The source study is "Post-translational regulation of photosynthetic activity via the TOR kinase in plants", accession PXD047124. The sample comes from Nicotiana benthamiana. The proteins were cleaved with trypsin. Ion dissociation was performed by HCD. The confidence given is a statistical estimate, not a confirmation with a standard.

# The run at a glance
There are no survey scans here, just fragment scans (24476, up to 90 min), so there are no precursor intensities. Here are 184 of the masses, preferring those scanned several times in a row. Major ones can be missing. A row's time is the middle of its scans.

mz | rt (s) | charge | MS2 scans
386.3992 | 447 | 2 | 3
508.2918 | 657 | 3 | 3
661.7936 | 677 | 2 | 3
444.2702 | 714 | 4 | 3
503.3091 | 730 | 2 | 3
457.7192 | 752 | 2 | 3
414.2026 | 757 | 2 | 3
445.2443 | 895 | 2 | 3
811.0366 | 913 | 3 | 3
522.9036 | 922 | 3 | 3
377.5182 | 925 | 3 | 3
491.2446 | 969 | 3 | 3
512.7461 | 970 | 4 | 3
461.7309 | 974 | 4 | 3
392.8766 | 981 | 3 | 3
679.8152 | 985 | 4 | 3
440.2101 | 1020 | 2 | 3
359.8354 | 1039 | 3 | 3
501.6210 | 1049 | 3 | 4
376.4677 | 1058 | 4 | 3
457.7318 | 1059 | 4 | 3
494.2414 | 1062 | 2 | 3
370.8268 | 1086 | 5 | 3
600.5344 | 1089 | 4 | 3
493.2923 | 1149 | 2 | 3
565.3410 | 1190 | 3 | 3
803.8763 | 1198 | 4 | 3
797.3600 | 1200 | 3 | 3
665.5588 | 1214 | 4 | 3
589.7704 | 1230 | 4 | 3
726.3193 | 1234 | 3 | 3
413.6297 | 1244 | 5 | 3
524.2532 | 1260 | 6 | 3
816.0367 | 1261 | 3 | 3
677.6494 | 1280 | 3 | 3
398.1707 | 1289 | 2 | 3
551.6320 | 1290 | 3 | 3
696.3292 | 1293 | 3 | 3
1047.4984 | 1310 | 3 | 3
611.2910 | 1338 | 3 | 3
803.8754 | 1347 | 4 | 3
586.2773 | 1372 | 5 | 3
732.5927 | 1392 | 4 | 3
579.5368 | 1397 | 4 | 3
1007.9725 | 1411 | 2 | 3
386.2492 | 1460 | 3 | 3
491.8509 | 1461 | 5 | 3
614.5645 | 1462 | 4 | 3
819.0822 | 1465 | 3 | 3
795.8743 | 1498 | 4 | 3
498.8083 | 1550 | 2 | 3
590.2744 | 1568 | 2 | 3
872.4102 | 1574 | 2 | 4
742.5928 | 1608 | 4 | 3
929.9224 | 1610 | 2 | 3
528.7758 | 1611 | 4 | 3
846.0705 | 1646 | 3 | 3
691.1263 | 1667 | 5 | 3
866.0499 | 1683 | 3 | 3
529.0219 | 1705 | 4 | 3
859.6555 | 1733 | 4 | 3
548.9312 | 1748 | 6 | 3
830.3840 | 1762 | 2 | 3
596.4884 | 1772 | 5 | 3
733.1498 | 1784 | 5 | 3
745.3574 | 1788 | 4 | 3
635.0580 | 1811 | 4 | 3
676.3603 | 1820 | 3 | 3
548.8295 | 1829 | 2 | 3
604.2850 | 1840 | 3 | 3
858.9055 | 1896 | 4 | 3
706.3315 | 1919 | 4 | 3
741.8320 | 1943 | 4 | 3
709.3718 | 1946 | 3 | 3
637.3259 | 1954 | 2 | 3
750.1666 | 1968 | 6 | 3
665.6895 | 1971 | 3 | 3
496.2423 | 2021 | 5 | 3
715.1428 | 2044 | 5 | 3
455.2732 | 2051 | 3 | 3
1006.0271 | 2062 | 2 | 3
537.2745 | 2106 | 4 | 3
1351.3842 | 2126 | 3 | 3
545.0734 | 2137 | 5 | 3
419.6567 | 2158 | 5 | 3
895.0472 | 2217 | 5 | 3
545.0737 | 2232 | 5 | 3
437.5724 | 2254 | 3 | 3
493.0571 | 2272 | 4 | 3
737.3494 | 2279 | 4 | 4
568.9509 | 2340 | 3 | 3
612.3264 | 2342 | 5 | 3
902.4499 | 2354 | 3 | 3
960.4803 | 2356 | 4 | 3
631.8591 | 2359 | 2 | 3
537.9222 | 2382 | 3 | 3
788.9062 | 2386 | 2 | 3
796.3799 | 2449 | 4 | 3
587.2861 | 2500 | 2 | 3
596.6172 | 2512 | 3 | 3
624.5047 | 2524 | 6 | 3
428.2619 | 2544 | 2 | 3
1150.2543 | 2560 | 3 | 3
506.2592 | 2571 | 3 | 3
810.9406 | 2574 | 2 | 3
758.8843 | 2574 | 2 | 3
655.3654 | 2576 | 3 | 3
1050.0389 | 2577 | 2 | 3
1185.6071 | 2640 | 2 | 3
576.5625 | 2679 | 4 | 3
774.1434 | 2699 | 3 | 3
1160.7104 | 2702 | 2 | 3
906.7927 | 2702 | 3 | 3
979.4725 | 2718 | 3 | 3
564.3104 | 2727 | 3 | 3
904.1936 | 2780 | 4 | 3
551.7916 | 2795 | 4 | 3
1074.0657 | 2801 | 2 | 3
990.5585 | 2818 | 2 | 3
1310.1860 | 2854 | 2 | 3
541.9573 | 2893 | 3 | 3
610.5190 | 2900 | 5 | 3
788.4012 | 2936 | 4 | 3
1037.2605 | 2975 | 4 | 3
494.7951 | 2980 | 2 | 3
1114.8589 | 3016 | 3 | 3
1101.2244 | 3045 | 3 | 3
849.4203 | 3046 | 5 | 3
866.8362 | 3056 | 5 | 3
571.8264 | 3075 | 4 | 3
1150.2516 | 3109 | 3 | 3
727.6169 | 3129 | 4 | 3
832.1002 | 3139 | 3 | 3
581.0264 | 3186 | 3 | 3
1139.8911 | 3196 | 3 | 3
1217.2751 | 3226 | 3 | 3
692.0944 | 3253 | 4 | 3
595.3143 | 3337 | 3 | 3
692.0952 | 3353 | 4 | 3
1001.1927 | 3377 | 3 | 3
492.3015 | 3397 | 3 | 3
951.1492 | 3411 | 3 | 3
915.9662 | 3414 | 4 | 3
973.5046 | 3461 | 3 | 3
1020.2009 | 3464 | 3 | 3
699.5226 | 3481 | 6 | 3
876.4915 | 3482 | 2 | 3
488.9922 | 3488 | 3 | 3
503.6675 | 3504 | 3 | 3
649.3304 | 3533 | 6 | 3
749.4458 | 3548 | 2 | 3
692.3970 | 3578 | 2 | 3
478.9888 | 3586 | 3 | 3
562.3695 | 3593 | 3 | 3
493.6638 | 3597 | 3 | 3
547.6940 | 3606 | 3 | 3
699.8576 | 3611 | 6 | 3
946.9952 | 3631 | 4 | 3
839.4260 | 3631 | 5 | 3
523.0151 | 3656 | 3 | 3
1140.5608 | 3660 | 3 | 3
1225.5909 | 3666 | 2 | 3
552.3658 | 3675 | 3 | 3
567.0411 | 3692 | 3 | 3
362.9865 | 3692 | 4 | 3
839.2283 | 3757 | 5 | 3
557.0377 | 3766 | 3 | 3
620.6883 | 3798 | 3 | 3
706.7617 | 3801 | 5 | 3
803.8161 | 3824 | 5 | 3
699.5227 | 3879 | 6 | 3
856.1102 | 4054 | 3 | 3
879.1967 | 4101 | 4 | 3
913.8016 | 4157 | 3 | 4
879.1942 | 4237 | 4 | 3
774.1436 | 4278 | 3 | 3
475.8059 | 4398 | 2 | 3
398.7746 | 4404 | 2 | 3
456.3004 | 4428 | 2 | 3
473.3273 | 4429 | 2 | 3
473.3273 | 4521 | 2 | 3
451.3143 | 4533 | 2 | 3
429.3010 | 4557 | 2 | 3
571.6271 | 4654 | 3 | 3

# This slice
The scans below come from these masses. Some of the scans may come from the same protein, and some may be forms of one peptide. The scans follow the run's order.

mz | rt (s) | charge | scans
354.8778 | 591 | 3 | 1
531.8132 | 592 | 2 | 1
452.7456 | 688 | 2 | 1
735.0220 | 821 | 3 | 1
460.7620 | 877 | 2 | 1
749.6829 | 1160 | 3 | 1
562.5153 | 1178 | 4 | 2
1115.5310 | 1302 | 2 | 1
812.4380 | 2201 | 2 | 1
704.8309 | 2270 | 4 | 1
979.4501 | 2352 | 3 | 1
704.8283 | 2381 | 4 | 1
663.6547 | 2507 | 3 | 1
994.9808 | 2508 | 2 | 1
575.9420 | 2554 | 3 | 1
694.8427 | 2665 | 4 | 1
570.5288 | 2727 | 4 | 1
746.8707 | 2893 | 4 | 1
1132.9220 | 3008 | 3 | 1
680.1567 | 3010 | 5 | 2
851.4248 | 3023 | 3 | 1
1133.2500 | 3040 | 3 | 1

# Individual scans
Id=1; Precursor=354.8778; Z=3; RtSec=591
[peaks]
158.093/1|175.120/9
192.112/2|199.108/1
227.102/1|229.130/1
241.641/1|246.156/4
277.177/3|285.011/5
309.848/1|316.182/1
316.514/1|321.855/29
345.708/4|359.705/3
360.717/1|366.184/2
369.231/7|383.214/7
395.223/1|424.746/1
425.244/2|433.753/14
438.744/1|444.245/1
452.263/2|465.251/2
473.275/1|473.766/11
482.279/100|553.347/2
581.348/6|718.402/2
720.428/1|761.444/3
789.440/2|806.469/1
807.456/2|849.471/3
Shortlist:
1. VPERVVHAR [confident]
Protein: Catalase (CAT1, C6FFS2, Nicotiana benthamiana)
Peak assignments:
- 158.093: y1-NH3
- 175.120: y1
- 192.112: y3^2+
- 199.108: int(PE-CO)
- 227.102: int(PE)
- 229.130: y2-NH3
- 241.641: b4^2+
- 246.156: y2
- 321.855: y8^3+
- 360.717: y6-NH3^2+
- 369.231: y6^2+
- 383.214: y3
- 424.746: y7-H2O^2+
- 425.244: y7-NH3^2+
- 433.753: y7^2+
- 465.251: b4-NH3
- 473.275: y8-H2O^2+
- 473.766: y8-NH3^2+
- 553.347: a5
- 581.348: b5
- 718.402: int(PERVVH)
- 720.428: y6-NH3
- 849.471: y7-NH3

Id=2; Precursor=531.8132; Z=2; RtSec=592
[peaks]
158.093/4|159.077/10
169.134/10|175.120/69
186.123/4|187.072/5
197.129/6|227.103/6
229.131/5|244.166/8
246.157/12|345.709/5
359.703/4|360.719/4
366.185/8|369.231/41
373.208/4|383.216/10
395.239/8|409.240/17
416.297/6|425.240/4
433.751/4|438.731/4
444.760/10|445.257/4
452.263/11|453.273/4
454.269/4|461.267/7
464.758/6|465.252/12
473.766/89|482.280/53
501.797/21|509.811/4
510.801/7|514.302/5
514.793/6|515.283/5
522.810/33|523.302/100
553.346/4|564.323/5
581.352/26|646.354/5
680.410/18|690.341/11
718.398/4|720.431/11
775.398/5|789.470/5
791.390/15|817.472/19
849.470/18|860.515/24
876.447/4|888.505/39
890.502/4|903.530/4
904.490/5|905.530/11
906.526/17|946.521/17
Same neutral mass as scan 1, in a different charge state and at about the same time. Recurring here: that scan's b5, y1, y2, y3, y6^2+ and y7^2+.
Shortlist:
1. VPERVVHAR [confident]
Protein: Catalase (CAT1, C6FFS2, Nicotiana benthamiana)
Peak assignments:
- 158.093: y1-NH3
- 169.134: a2
- 175.120: y1
- 197.129: b2
- 227.103: int(PE)
- 229.131: y2-NH3
- 246.157: y2
- 360.719: y6-NH3^2+
- 366.185: y3-NH3
- 369.231: y6^2+
- 383.216: y3
- 409.240: b7^2+
- 425.240: y7-NH3^2+
- 433.751: y7^2+
- 444.760: b8^2+
- 465.252: b4-NH3
- 473.766: y8-NH3^2+
- 482.280: b4
- 522.810: prec-H2O^2+
- 523.302: prec-NH3^2+
- 553.346: a5
- 564.323: b5-NH3
- 581.352: b5
- 680.410: b6
- 718.398: int(PERVVH)
- 720.431: y6-NH3
- 817.472: b7
- 849.470: y7-NH3
- 860.515: a8
- 888.505: b8
- 946.521: y8-NH3

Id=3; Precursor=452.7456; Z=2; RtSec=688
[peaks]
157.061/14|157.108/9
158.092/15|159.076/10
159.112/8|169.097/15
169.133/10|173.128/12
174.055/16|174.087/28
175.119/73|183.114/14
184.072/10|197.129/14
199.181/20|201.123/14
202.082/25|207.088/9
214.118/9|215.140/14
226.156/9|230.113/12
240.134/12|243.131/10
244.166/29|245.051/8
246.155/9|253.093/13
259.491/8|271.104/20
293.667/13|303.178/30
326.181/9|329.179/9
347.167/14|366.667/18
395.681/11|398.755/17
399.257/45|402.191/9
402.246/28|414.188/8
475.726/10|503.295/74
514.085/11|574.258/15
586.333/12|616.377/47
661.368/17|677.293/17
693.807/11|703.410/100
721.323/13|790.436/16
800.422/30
Shortlist:
1. NSSLTVGAR [confident]
Protein: Catalase (CAT1, C6FFS2, Nicotiana benthamiana)
Peak assignments:
- 157.108: y1-H2O
- 158.092: y1-NH3
- 173.128: int(SL-CO)
- 174.087: a2
- 175.119: y1
- 183.114: int(SL-H2O)
- 184.072: b2-H2O
- 197.129: int(LT-H2O)
- 201.123: int(SL)
- 202.082: b2
- 215.140: int(LT)
- 246.155: y2
- 271.104: b3-H2O
- 303.178: y3
- 329.179: int(TVGA)
- 402.191: b4
- 402.246: y4
- 503.295: y5
- 616.377: y6
- 703.410: y7
- 790.436: y8

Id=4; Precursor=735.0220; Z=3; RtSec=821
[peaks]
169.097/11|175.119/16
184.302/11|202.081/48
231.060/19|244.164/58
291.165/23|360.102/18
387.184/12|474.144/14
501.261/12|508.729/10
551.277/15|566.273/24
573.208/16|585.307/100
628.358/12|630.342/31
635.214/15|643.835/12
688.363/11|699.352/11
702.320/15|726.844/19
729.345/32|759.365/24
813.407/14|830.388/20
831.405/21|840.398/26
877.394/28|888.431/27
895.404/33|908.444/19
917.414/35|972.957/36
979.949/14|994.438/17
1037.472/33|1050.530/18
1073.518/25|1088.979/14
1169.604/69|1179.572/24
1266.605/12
Shortlist:
1. KEESEREQLGVSAGAEEEPK via the M+1 peak [confident]
Protein: RNA helicase (LOC104238888, A0A1U7XYS9, Nicotiana sylvestris)
Peak assignments:
- 244.164: y2
- 387.184: b3
- 508.729: b8^2+
- 702.320: y6
- 759.365: b6
- 830.388: y8
- 908.444: y17^2+
- 917.414: y9
- 972.957: y18^2+
- 979.949: b18^2+
- 1037.472: y19^2+
- 1073.518: y11

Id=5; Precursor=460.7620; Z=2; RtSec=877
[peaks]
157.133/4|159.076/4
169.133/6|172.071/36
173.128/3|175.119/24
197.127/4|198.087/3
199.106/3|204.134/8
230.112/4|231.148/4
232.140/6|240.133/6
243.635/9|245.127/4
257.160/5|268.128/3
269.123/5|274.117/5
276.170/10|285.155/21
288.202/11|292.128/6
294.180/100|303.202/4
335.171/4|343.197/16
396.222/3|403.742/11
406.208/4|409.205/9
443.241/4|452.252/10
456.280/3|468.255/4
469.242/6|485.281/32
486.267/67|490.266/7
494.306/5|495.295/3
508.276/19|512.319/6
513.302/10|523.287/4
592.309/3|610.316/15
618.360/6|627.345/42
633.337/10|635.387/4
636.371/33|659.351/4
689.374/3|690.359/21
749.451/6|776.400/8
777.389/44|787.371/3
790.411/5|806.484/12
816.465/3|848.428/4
Shortlist:
1. NGIKVN(deam)FK [confident]
Protein: Green fluorescent protein (gfp, W6KDG8, Nicotiana benthamiana)
Peak assignments:
- 172.071: b2
- 257.160: a3
- 268.128: b3-NH3
- 276.170: y2-H2O
- 285.155: b3
- 294.180: y2
- 343.197: int(KVN(deam))
- 396.222: b4-NH3
- 403.742: y7^2+
- 409.205: y3
- 452.252: prec-NH3^2+
- 456.280: int(IKVN(deam))
- 490.266: y4-H2O
- 494.306: b5-H2O
- 495.295: b5-NH3
- 508.276: y4
- 512.319: b5
- 610.316: b6-NH3
- 627.345: b6
- 636.371: y5
- 749.451: y6
- 806.484: y7

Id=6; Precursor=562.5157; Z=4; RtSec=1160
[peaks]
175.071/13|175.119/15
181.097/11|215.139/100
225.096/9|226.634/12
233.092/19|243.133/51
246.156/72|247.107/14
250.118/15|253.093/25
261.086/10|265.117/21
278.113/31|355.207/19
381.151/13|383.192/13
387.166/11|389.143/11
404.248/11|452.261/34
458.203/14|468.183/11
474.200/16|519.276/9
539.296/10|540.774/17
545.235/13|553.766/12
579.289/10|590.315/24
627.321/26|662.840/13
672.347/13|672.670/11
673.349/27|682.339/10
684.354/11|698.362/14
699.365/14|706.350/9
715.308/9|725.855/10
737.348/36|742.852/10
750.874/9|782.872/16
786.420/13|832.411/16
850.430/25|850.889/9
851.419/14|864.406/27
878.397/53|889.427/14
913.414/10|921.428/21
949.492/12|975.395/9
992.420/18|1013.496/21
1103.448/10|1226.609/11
Shortlist:
1. LEYNYNSHNVYIM(ox)ADKQ(deam)K [probable]
Protein: Green fluorescent protein (gfp, W6KDG8, Nicotiana benthamiana)
Peak assignments:
- 215.139: a2
- 243.133: b2
- 404.248: y3
- 519.276: y4
- 590.315: y5
- 673.349: y6-CH4SO
- 682.339: y11^2+
- 725.855: y12^2+
- 737.348: y6
- 750.874: y13-CH4SO^2+
- 782.872: y13^2+
- 832.411: y14-CH4SO^2+
- 850.430: y7
- 864.406: y14^2+
- 889.427: y15-CH4SO^2+
- 921.428: y15^2+
- 949.492: y8-CH4SO
- 1013.496: y8
- 1226.609: y10

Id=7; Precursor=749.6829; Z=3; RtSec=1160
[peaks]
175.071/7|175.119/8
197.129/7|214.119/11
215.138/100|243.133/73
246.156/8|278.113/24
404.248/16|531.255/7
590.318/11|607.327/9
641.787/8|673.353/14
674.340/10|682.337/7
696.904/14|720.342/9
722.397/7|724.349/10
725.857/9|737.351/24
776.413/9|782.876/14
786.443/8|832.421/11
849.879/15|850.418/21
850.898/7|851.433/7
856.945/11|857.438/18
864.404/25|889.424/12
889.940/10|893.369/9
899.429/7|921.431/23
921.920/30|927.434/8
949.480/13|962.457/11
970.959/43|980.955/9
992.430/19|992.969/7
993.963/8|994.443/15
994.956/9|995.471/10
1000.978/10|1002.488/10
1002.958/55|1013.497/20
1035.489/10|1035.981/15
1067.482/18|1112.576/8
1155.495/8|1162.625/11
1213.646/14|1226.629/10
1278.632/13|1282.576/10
The same neutral mass as scan 6, in a different charge state and at about the same time. The peaks in common include scan 6's y7, y8, y10, y11^2+, y12^2+, y13^2+, y14^2+ and y15^2+.
Shortlist:
1. LEYNYNSHNVYIM(ox)ADKQ(deam)K [possible]
Protein: Green fluorescent protein (gfp, W6KDG8, Nicotiana benthamiana), if the peptide is right
Peak assignments:
- 214.119: int(NV)
- 215.138: a2
- 243.133: b2
- 278.113: int(YN)
- 404.248: y3
- 590.318: y5
- 673.353: y6-CH4SO
- 682.337: y11^2+
- 725.857: y12^2+
- 737.351: y6
- 782.876: y13^2+
- 832.421: y7-H2O
- 850.418: y7
- 864.404: y14^2+
- 889.424: y15-CH4SO^2+
- 921.431: y15^2+
- 970.959: y16-CH4SO^2+
- 993.963: y16-H2O^2+
- 994.443: y16-NH3^2+
- 995.471: y8-H2O
- 1002.958: y16^2+
- 1013.497: y8
- 1035.489: y17-CH4SO^2+
- 1067.482: y17^2+
- 1112.576: y9
- 1226.629: y10

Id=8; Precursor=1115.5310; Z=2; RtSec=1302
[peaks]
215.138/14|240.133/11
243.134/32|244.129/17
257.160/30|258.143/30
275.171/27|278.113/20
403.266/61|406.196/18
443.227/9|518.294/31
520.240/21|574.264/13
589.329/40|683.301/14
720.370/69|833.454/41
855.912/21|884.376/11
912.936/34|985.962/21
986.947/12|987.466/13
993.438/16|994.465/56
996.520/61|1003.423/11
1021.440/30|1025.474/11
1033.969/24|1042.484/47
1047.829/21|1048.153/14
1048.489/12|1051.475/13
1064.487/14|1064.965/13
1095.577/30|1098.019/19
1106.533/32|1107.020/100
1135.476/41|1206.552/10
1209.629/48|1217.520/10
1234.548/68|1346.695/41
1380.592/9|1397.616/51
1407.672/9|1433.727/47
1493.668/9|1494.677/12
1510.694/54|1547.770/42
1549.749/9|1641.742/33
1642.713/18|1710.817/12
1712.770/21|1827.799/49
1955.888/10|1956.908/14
Against scan 6, the neutral mass is about 16.99 Da lighter. Recurring here: that scan's b2. Moved by the same mass, divided by the ion's charge: that scan's y6 to 720.370, y7 to 833.454, y8 to 996.520, y10 to 1209.629, y14^2+ to 855.912.
Shortlist:
1. LEYNYNSHNVYIMADKQK [confident]
Protein: Green fluorescent protein (gfp, W6KDG8, Nicotiana benthamiana)
Peak assignments:
- 215.138: a2
- 243.134: b2
- 244.129: int(DK)
- 257.160: y2-H2O
- 258.143: y2-NH3
- 275.171: y2
- 278.113: int(YN)
- 403.266: y3
- 406.196: b3
- 443.227: int(ADKQ)
- 518.294: y4
- 520.240: b4
- 589.329: y5
- 683.301: b5
- 720.370: y6
- 833.454: y7
- 855.912: y14^2+
- 884.376: b7
- 912.936: y15^2+
- 985.962: y16-NH3^2+
- 993.438: a8
- 994.465: y16^2+
- 996.520: y8
- 1003.423: b8-H2O
- 1021.440: b8
- 1033.969: b17-NH3^2+
- 1042.484: b17^2+
- 1095.577: y9
- 1106.533: prec-H2O^2+
- 1107.020: prec-NH3^2+
- 1135.476: b9
- 1206.552: a10
- 1209.629: y10
- 1217.520: b10-NH3
- 1234.548: b10
- 1346.695: y11
- 1380.592: b11-NH3
- 1397.616: b11
- 1433.727: y12
- 1493.668: b12-NH3
- 1494.677: b12-NH3 iso1
- 1510.694: b12
- 1547.770: y13
- 1641.742: b13
- 1710.817: y14
- 1712.770: b14
- 1827.799: b15
- 1955.888: b16
- 1956.908: b16 iso1

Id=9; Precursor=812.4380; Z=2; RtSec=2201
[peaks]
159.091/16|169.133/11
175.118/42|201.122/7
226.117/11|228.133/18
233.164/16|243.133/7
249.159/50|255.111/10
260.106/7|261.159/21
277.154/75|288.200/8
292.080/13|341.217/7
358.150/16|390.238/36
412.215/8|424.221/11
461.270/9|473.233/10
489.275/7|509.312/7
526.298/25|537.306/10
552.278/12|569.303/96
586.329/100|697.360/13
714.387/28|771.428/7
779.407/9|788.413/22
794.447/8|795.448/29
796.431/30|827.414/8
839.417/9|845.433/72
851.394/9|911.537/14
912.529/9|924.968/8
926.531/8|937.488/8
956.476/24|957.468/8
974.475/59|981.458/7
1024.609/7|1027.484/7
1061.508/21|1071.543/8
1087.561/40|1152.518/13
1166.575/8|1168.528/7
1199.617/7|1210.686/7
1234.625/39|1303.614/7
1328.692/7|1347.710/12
Shortlist:
1. LYLFIEGPTEQSVK [confident]
Protein: RNA helicase (LOC104238888, A0A1U7XYS9, Nicotiana sylvestris)
Peak assignments:
- 249.159: a2
- 277.154: b2
- 390.238: b3
- 424.221: int(YLF)
- 461.270: y4
- 509.312: a4
- 537.306: b4
- 788.413: y7
- 845.433: y8
- 974.475: y9
- 1087.561: y10
- 1234.625: y11
- 1347.710: y12

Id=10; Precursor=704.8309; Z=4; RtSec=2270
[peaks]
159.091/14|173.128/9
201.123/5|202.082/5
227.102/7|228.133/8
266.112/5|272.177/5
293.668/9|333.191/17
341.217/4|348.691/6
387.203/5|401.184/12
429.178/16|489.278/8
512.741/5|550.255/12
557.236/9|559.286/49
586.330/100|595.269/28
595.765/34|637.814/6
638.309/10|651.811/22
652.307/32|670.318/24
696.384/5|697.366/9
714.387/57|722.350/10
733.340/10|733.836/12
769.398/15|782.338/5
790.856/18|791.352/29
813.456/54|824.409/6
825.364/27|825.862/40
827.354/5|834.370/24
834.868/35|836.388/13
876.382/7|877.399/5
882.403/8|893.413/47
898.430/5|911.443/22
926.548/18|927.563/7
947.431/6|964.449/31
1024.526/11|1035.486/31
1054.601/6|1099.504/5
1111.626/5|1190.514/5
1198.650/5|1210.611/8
Shortlist:
1. IGGANHSHATQDLYDSIAAGNYPEWK via the M+1 peak [possible]
2. IGGAN(deam)HSHATQDLYDSIAAGNYPEWK [unlikely]
3. IGGANHSHATQ(deam)DLYDSIAAGNYPEWK [unlikely]
Protein: a variant or close relative of Catalase (CAT1, C6FFS2, Nicotiana benthamiana)
Peak assignments under the best match:
- 159.091: imm W
- 228.133: b3
- 333.191: y2
- 559.286: y4
- 595.269: b12^2+
- 595.765: b12^2+ iso1
- 651.811: b13^2+
- 652.307: b13^2+ iso1
- 722.350: y5
- 733.340: b14^2+
- 733.836: b14^2+ iso1
- 782.338: b15-NH3^2+
- 790.856: b15^2+
- 791.352: b15^2+ iso1
- 825.364: b16-H2O^2+
- 825.862: b16-NH3^2+
- 834.370: b16^2+
- 834.868: b16^2+ iso1
- 836.388: y6
- 876.382: y7-NH3
- 882.403: y24^3+
- 893.413: y7
- 947.431: y8-NH3
- 964.449: y8
- 1035.486: y9

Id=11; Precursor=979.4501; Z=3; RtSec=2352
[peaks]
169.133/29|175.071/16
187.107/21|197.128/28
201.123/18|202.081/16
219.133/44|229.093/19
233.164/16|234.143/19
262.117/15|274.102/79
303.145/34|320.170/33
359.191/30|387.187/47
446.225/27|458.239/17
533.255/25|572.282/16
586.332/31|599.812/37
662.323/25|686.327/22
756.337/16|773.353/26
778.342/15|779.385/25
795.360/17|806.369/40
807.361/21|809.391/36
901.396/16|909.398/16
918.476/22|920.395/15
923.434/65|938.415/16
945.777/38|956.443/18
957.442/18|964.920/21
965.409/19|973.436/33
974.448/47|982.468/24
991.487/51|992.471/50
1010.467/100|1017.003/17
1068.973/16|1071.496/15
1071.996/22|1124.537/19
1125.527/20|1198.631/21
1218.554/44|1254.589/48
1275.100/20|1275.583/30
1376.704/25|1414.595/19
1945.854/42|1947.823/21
Shortlist:
1. YRPSSAFNSPFC(cam)TTNSGAPVFNNNSSL [probable]
Protein: Catalase (CAT1, C6FFS2, Nicotiana benthamiana)
Peak assignments:
- 169.133: int(PV-CO)
- 175.071: int(SS)
- 197.128: int(PV)
- 201.123: y2-H2O
- 202.081: int(NS)
- 219.133: y2
- 229.093: int(NN)
- 262.117: int(FN)
- 303.145: b2-NH3
- 320.170: b2
- 458.239: int(PVFN)
- 572.282: int(PVFNN)
- 662.323: b6
- 686.327: int(PVFNNN)
- 778.342: y7-NH3
- 795.360: y7
- 809.391: b7
- 909.398: b16^2+
- 923.434: b8
- 964.920: b18-NH3^2+
- 973.436: b18^2+
- 974.448: y9-NH3
- 982.468: a9
- 991.487: y9
- 1010.467: b9
- 1071.496: b20^2+
- 1071.996: b20^2+ iso1
- 1254.589: b11
- 1945.854: b18

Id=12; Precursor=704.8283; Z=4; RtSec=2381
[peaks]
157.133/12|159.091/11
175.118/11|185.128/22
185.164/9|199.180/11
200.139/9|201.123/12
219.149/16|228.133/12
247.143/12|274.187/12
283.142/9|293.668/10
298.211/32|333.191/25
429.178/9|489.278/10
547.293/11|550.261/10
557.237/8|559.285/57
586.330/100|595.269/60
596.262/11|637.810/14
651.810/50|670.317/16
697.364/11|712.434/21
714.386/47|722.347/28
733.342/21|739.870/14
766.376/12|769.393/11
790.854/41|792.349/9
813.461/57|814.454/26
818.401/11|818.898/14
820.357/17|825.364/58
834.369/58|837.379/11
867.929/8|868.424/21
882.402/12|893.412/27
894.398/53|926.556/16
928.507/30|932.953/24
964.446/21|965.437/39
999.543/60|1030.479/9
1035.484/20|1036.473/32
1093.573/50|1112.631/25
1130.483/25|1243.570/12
Shortlist:
1. IGGANHSHATQDLYDSIAAGN(deam)YPEWK [probable]
Protein: a variant or close relative of Catalase (CAT1, C6FFS2, Nicotiana benthamiana)
Peak assignments:
- 159.091: imm W
- 200.139: a3
- 228.133: b3
- 333.191: y2
- 559.285: y4
- 595.269: b12^2+
- 651.810: b13^2+
- 722.347: y5
- 733.342: b14^2+
- 790.854: b15^2+
- 825.364: b16-H2O^2+
- 834.369: b16^2+
- 837.379: y6
- 882.402: b17-NH3^2+
- 894.398: y7
- 965.437: y8
- 1036.473: y9

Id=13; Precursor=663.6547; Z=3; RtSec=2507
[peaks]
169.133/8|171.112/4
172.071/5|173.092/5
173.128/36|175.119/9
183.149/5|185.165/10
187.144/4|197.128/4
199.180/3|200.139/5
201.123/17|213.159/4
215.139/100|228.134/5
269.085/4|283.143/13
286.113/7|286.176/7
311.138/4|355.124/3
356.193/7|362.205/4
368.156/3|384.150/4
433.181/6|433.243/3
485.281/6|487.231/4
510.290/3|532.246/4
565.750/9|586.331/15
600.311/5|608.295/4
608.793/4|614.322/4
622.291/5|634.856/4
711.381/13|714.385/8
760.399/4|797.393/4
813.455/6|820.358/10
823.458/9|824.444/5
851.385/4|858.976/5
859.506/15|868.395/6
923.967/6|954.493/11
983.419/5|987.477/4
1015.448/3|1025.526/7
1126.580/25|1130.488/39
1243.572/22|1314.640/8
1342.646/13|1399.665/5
Shortlist:
1. FYTREGNFDLVGNNFPV [confident]
Protein: Catalase (CAT1, C6FFS2, Nicotiana benthamiana)
Peak assignments:
- 197.128: y2-H2O
- 215.139: y2
- 283.143: a2
- 286.113: int(GNN)
- 311.138: b2
- 362.205: y3
- 433.181: int(GNNF)
- 565.750: b9^2+
- 622.291: b10^2+
- 868.395: b7
- 1015.448: b8
- 1130.488: b9
- 1243.572: b10
- 1314.640: a11
- 1342.646: b11
- 1399.665: b12

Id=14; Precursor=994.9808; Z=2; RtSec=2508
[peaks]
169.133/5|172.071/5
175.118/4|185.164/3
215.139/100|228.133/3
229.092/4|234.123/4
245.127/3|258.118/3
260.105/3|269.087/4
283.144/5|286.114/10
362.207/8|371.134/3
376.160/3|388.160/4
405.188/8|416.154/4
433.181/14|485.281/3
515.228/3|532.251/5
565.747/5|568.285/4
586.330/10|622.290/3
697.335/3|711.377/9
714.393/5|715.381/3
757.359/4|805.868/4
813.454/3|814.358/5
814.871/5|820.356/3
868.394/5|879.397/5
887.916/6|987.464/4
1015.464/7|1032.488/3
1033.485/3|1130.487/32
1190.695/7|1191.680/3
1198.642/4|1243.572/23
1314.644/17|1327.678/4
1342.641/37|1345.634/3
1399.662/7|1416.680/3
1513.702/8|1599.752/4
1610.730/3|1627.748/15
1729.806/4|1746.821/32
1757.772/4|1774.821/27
Same neutral mass as scan 13, in a different charge state and at about the same time. Recurring here: that scan's b9, b9^2+, b10, b10^2+, b11, b12, y2 and y3.
Shortlist:
1. FYTREGNFDLVGNNFPV [confident]
Protein: Catalase (CAT1, C6FFS2, Nicotiana benthamiana)
Peak assignments:
- 172.071: int(GN)
- 215.139: y2
- 229.092: int(NN)
- 245.127: int(FP)
- 283.144: a2
- 286.114: int(GNN)
- 362.207: y3
- 376.160: int(NNF)
- 433.181: int(GNNF)
- 565.747: b9^2+
- 568.285: b4
- 622.290: b10^2+
- 697.335: b5
- 757.359: b13^2+
- 805.868: b14-NH3^2+
- 868.394: b7
- 879.397: b15-NH3^2+
- 887.916: b15^2+
- 987.464: a8
- 1015.464: b8
- 1130.487: b9
- 1243.572: b10
- 1314.644: a11
- 1342.641: b11
- 1399.662: b12
- 1513.702: b13
- 1599.752: a14
- 1610.730: b14-NH3
- 1627.748: b14
- 1746.821: a15
- 1774.821: b15

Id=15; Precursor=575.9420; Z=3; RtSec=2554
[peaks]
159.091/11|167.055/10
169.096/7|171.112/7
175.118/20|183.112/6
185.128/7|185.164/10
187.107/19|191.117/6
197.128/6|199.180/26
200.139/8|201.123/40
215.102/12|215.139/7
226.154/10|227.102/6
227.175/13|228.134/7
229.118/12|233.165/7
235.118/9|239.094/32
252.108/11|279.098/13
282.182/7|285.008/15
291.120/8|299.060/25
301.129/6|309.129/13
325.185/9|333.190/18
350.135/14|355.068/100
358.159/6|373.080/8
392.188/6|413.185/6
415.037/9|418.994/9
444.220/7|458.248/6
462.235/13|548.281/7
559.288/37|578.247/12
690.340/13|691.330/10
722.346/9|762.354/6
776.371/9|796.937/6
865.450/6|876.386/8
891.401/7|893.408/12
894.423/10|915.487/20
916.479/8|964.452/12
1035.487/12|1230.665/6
Shortlist:
1. DLYDAIAAGNYPEWK [confident]
Protein: a variant or close relative of Catalase (CAT1, C6FFS2, Nicotiana benthamiana)
Peak assignments:
- 159.091: imm W
- 201.123: a2
- 229.118: b2
- 333.190: y2
- 350.135: int(YDA)
- 392.188: b3
- 444.220: y3-H2O
- 462.235: y3
- 559.288: y4
- 578.247: b5
- 691.330: b6
- 722.346: y5
- 762.354: b7
- 876.386: y7-NH3
- 893.408: y7
- 964.452: y8
- 1035.487: y9

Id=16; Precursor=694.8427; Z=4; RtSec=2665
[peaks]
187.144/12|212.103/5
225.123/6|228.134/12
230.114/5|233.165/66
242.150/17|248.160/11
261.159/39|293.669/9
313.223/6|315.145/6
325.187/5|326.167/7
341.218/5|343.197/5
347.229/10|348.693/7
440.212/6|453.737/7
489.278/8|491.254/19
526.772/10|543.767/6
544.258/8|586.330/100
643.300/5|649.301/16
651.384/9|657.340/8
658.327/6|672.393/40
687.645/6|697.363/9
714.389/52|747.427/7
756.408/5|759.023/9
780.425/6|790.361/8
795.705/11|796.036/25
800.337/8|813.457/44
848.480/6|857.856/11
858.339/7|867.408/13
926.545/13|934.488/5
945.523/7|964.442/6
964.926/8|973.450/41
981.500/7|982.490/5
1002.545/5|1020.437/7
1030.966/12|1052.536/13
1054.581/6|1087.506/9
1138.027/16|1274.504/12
Shortlist:
1. LFIQTIDPDHEDRFDFDPLDVTK [probable]
Protein: a variant or close relative of Catalase (CAT1, C6FFS2, Nicotiana benthamiana)
Peak assignments:
- 212.103: int(QT-H2O)
- 230.114: int(QT)
- 233.165: a2
- 242.150: int(IQ)
- 248.160: y2
- 261.159: b2
- 325.187: int(IQT-H2O)
- 343.197: int(IQT)
- 347.229: y3
- 649.301: y16^3+
- 672.393: y6
- 687.645: y17^3+
- 759.023: y19^3+
- 790.361: y13-NH3^2+
- 813.457: b7-H2O
- 867.408: y14^2+
- 934.488: y8
- 964.442: y16-H2O^2+
- 973.450: y16^2+
- 1030.966: y17^2+
- 1087.506: y18^2+
- 1138.027: y19^2+

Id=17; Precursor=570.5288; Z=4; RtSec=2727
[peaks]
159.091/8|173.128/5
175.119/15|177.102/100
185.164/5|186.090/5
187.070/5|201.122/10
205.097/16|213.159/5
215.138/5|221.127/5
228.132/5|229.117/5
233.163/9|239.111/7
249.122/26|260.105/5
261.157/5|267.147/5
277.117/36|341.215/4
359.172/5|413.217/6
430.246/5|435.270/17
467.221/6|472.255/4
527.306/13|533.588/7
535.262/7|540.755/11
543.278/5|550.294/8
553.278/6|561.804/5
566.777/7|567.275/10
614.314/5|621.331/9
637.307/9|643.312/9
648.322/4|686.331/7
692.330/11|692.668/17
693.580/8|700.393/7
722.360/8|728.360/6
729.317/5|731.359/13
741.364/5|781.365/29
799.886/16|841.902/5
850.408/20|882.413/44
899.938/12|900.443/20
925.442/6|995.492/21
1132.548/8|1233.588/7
Shortlist:
1. GFFEVTHDITHLTC(cam)ADFLR [confident]
Protein: Catalase (CAT1, C6FFS2, Nicotiana benthamiana)
Peak assignments:
- 173.128: int(VT-CO)
- 175.119: y1
- 177.102: a2
- 187.070: int(AD)
- 201.122: int(VT)
- 205.097: b2
- 215.138: int(IT)
- 229.117: int(EV)
- 233.163: int(FL-CO)
- 239.111: int(TH)
- 249.122: int(FE-CO)
- 261.157: int(FL)
- 277.117: int(FE)
- 435.270: y3
- 467.221: int(EVTH)
- 533.588: y13^3+
- 550.294: y4
- 566.777: y9^2+
- 567.275: y14^3+
- 621.331: y5
- 643.312: y16^3+
- 692.330: y17^3+
- 692.668: y17^3+ iso1
- 722.360: y12-H2O^2+
- 731.359: y12^2+
- 741.364: y18^3+
- 781.365: y6
- 799.886: y13^2+
- 841.902: y14-NH3^2+
- 850.408: y14^2+
- 882.413: y7
- 899.938: y15^2+
- 900.443: y15^2+ iso1
- 995.492: y8
- 1132.548: y9
- 1233.588: y10

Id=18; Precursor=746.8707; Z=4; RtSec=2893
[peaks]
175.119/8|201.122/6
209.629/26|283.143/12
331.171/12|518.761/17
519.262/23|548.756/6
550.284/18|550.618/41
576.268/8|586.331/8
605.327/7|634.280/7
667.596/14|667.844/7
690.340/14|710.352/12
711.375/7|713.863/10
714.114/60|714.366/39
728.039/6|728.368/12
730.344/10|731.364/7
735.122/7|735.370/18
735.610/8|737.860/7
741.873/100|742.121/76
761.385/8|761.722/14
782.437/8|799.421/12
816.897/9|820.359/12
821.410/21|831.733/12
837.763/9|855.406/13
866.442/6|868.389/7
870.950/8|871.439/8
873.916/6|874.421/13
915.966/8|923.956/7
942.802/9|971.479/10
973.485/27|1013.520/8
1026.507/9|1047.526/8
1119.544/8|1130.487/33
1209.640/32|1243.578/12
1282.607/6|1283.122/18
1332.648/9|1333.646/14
Shortlist:
1. FYTREGNFDLVGNNFPVFFIRDGMK via the M+1 peak [probable]
Protein: Catalase (CAT1, C6FFS2, Nicotiana benthamiana)
Peak assignments:
- 283.143: a2
- 550.284: b4-H2O
- 605.327: y10^2+
- 742.121: prec-H2O^4+
- 821.410: y14^2+
- 866.442: y7
- 868.389: b7
- 870.950: y15^2+
- 1013.520: y8
- 1130.487: b9
- 1209.640: y10
- 1243.578: b10

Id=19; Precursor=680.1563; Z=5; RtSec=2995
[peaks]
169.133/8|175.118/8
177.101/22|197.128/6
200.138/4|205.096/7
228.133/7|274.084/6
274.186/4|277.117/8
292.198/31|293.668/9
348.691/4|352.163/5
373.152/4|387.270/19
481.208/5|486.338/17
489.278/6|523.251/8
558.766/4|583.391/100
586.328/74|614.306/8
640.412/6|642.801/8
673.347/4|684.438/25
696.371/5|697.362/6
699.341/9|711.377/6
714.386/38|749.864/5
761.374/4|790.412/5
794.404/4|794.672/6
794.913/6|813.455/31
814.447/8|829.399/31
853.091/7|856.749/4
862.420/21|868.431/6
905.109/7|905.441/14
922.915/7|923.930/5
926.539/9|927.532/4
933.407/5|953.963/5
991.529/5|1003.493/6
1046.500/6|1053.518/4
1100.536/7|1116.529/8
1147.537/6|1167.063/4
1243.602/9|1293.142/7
Shortlist:
1. GFFEVTHDITHLTC(cam)ADFLRAPGVQTPVIVR [confident]
Protein: Catalase (CAT1, C6FFS2, Nicotiana benthamiana)
Peak assignments:
- 169.133: int(PV-CO)
- 175.118: y1
- 177.101: a2
- 197.128: int(PV)
- 200.138: int(VQ-CO)
- 205.096: b2
- 228.133: int(VQ)
- 274.186: y2
- 277.117: int(FE)
- 292.198: y5^2+
- 352.163: b3
- 387.270: y3
- 481.208: b4
- 486.338: y4
- 523.251: int(FFEV)
- 583.391: y5
- 642.801: b11^2+
- 684.438: y6
- 699.341: b12^2+
- 749.864: b13^2+
- 829.399: b22^3+
- 862.420: b23^3+
- 905.109: b24^3+
- 905.441: b24^3+ iso1
- 922.915: b16^2+
- 933.407: b8
- 991.529: y18-H2O^2+
- 1046.500: b9
- 1147.537: b10
- 1243.602: b22^2+

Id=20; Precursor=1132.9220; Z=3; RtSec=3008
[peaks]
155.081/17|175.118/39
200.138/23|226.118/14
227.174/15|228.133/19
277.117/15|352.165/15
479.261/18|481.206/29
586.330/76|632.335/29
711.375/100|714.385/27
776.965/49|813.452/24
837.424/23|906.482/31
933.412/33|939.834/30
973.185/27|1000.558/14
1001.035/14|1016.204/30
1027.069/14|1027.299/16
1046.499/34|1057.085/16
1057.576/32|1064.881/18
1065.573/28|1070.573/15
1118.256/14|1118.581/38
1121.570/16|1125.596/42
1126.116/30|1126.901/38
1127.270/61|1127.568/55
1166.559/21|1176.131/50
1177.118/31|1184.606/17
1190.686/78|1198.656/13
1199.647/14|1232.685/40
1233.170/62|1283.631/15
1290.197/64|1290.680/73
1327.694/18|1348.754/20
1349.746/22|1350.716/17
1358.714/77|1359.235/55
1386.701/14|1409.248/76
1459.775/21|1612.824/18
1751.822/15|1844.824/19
Same neutral mass as scan 19, in a different charge state and at about the same time. The peaks in common include that scan's b3, b4, b8, b9 and y1.
Shortlist:
1. GFFEVTHDITHLTC(cam)ADFLRAPGVQTPVIVR [probable]
Protein: Catalase (CAT1, C6FFS2, Nicotiana benthamiana)
Peak assignments:
- 175.118: y1
- 226.118: int(APG)
- 352.165: b3
- 481.206: b4
- 776.965: y14^2+
- 933.412: b8
- 1000.558: y18^2+
- 1046.499: b9
- 1057.085: y19^2+
- 1125.596: y20^2+
- 1126.901: prec-H2O^3+
- 1166.559: b20^2+
- 1176.131: y21^2+
- 1232.685: y22^2+
- 1290.197: y23^2+
- 1358.714: y24^2+
- 1409.248: y25^2+
- 1844.824: b16

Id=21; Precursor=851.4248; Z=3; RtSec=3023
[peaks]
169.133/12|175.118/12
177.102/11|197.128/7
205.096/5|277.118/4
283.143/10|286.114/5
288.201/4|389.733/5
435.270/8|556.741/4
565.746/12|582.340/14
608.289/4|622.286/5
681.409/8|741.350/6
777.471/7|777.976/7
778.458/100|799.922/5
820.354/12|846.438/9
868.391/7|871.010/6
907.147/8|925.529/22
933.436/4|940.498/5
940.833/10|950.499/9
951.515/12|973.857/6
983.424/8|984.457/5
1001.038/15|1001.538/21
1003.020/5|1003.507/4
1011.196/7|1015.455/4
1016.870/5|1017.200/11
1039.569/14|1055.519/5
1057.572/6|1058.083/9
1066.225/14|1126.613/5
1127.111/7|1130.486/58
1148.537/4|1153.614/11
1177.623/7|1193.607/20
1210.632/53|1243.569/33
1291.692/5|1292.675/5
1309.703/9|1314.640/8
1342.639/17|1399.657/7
Compared with scan 14, this peptide measures about 563.31 Da heavier. Shared peaks include that scan's b7, b8, b9, b9^2+, b10, b10^2+, b11 and b12. Shifted by that mass: scan 14's y2 to 778.458 (y6 here), y3 to 925.529 (y7 here).
Shortlist:
1. FYTREGNFDLVGNNFPVFFIR [probable]
Protein: Catalase (CAT1, C6FFS2, Nicotiana benthamiana)
Peak assignments:
- 169.133: int(PV-CO)
- 175.118: y1
- 197.128: int(PV)
- 283.143: a2
- 286.114: int(GNN)
- 288.201: y2
- 389.733: y6^2+
- 435.270: y3
- 556.741: b9-H2O^2+
- 565.746: b9^2+
- 582.340: y4
- 622.286: b10^2+
- 681.409: y5
- 778.458: y6
- 868.391: b7
- 925.529: y7
- 1015.455: b8
- 1039.569: y8
- 1130.486: b9
- 1153.614: y9
- 1193.607: y10-NH3
- 1210.632: y10
- 1243.569: b10
- 1292.675: y11-NH3
- 1309.703: y11
- 1314.640: a11
- 1342.639: b11
- 1399.657: b12

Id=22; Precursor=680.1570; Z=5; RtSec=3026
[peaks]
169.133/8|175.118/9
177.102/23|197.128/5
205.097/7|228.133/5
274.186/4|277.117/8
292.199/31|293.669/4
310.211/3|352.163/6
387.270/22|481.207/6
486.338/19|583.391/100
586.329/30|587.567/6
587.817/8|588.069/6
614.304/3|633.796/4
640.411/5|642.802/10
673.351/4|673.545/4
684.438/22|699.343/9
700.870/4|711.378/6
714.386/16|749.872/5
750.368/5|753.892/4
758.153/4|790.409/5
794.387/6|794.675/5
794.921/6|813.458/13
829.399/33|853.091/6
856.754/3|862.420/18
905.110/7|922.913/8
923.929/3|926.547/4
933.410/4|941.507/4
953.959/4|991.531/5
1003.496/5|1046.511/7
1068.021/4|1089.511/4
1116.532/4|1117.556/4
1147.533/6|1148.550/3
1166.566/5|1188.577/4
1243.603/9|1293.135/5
The same precursor as scan 19. Recurring here: that scan's b24^3+, y1, y2, y3, y4, y5, y5^2+ and y6.
Shortlist:
1. GFFEVTHDITHLTC(cam)ADFLRAPGVQTPVIVR [confident]
Protein: Catalase (CAT1, C6FFS2, Nicotiana benthamiana)
Peak assignments:
- 169.133: int(PV-CO)
- 175.118: y1
- 177.102: a2
- 197.128: int(PV)
- 205.097: b2
- 228.133: int(VQ)
- 274.186: y2
- 277.117: int(FE)
- 292.199: y5^2+
- 310.211: int(PVI)
- 352.163: b3
- 387.270: y3
- 481.207: b4
- 486.338: y4
- 583.391: y5
- 633.796: b11-H2O^2+
- 642.802: b11^2+
- 684.438: y6
- 699.343: b12^2+
- 749.872: b13^2+
- 750.368: b13^2+ iso1
- 829.399: b22^3+
- 862.420: b23^3+
- 905.110: b24^3+
- 922.913: b16^2+
- 933.410: b8
- 941.507: y17-NH3^2+
- 991.531: y18-H2O^2+
- 1147.533: b10
- 1166.566: b20^2+
- 1243.603: b22^2+
- 1293.135: b23^2+

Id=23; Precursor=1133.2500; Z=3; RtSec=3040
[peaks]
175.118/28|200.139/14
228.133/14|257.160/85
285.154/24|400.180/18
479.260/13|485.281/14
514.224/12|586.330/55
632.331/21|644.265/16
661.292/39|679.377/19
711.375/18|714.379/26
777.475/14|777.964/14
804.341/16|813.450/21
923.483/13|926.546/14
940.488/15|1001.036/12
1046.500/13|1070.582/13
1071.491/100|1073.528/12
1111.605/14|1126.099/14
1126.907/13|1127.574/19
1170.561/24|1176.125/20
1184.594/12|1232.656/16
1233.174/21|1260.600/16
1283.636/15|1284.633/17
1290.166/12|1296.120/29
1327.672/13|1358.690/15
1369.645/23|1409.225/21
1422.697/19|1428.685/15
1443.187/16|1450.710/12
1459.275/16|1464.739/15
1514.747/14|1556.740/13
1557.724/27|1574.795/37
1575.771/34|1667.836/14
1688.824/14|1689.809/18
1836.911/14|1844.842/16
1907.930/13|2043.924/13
Compared with scan 20, the neutral mass is about 0.98 Da heavier. Recurring here: that scan's b9, b16 and y1. Shifted by that mass, divided by the ion's charge: scan 20's y18^2+ to 1001.036, y20^2+ to 1126.099, y22^2+ to 1233.174.
Shortlist:
1. GFFEVTHDITHLTC(cam)ADFLRAPGVQ(deam)TPVIVR [likely]
Protein: Catalase (CAT1, C6FFS2, Nicotiana benthamiana), if the peptide is right
Peak assignments:
- 175.118: y1
- 257.160: y2-NH3
- 485.281: y9^2+
- 777.475: y14^2+
- 1001.036: y18^2+
- 1046.500: b9
- 1126.099: y20^2+
- 1127.574: prec-NH3^3+
- 1233.174: y22^2+
- 1284.633: b23-NH3^2+
- 1459.275: y26^2+
- 1844.842: b16

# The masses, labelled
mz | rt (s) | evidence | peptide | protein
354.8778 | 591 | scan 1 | VPERVVHAR | CAT1
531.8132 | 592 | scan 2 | VPERVVHAR | CAT1
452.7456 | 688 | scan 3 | NSSLTVGAR | CAT1
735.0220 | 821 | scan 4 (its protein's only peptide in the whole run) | KEESEREQLGVSAGAEEEPK via the M+1 peak | RNA helicase (A0A1U7XYS9) (rests on one peptide)
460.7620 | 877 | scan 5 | NGIKVN(deam)FK | gfp
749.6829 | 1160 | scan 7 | LEYNYNSHNVYIM(ox)ADKQ(deam)K (uncertain) | gfp, if the peptide is right
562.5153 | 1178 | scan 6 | LEYNYNSHNVYIM(ox)ADKQ(deam)K | gfp
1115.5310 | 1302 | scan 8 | LEYNYNSHNVYIMADKQK | gfp
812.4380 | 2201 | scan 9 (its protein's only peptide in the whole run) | LYLFIEGPTEQSVK | RNA helicase (A0A1U7XYS9) (rests on one peptide)
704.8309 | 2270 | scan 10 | IGGANHSHATQDLYDSIAAGNYPEWK via the M+1 peak (modification uncertain) | a variant or close relative of CAT1
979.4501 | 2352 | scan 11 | YRPSSAFNSPFC(cam)TTNSGAPVFNNNSSL | CAT1
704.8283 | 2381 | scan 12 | IGGANHSHATQDLYDSIAAGN(deam)YPEWK | a variant or close relative of CAT1
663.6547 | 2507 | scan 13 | FYTREGNFDLVGNNFPV | CAT1
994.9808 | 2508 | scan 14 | FYTREGNFDLVGNNFPV | CAT1
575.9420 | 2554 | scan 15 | DLYDAIAAGNYPEWK | a variant or close relative of CAT1
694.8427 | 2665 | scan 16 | LFIQTIDPDHEDRFDFDPLDVTK | a variant or close relative of CAT1
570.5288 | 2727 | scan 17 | GFFEVTHDITHLTC(cam)ADFLR | CAT1
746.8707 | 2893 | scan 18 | FYTREGNFDLVGNNFPVFFIRDGMK via the M+1 peak | CAT1
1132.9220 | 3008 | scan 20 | GFFEVTHDITHLTC(cam)ADFLRAPGVQTPVIVR | CAT1
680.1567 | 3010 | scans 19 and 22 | GFFEVTHDITHLTC(cam)ADFLRAPGVQTPVIVR | CAT1
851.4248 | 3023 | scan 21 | FYTREGNFDLVGNNFPVFFIR | CAT1
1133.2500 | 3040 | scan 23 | GFFEVTHDITHLTC(cam)ADFLRAPGVQ(deam)TPVIVR (uncertain) | CAT1, if the peptide is right

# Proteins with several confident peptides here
- Scans 1, 2, 3, 10, 11, 12, 13, 14, 15, 16, 17, 18, 19, 20, 21 and 22: 11 peptides of Catalase (CAT1, C6FFS2, Nicotiana benthamiana) or of its close relatives. Scan 23 may belong here too.
- Scans 4 and 9: 2 peptides of RNA helicase (LOC104238888, A0A1U7XYS9, Nicotiana sylvestris). These scans cover residues 265-284 and 1097-1110 of its 1142 residues.
- Scans 5, 6 and 8: 2 peptides of Green fluorescent protein (gfp, W6KDG8, Nicotiana benthamiana). These scans cover residues 141-166 of its 238 residues. Scan 7 may belong here too.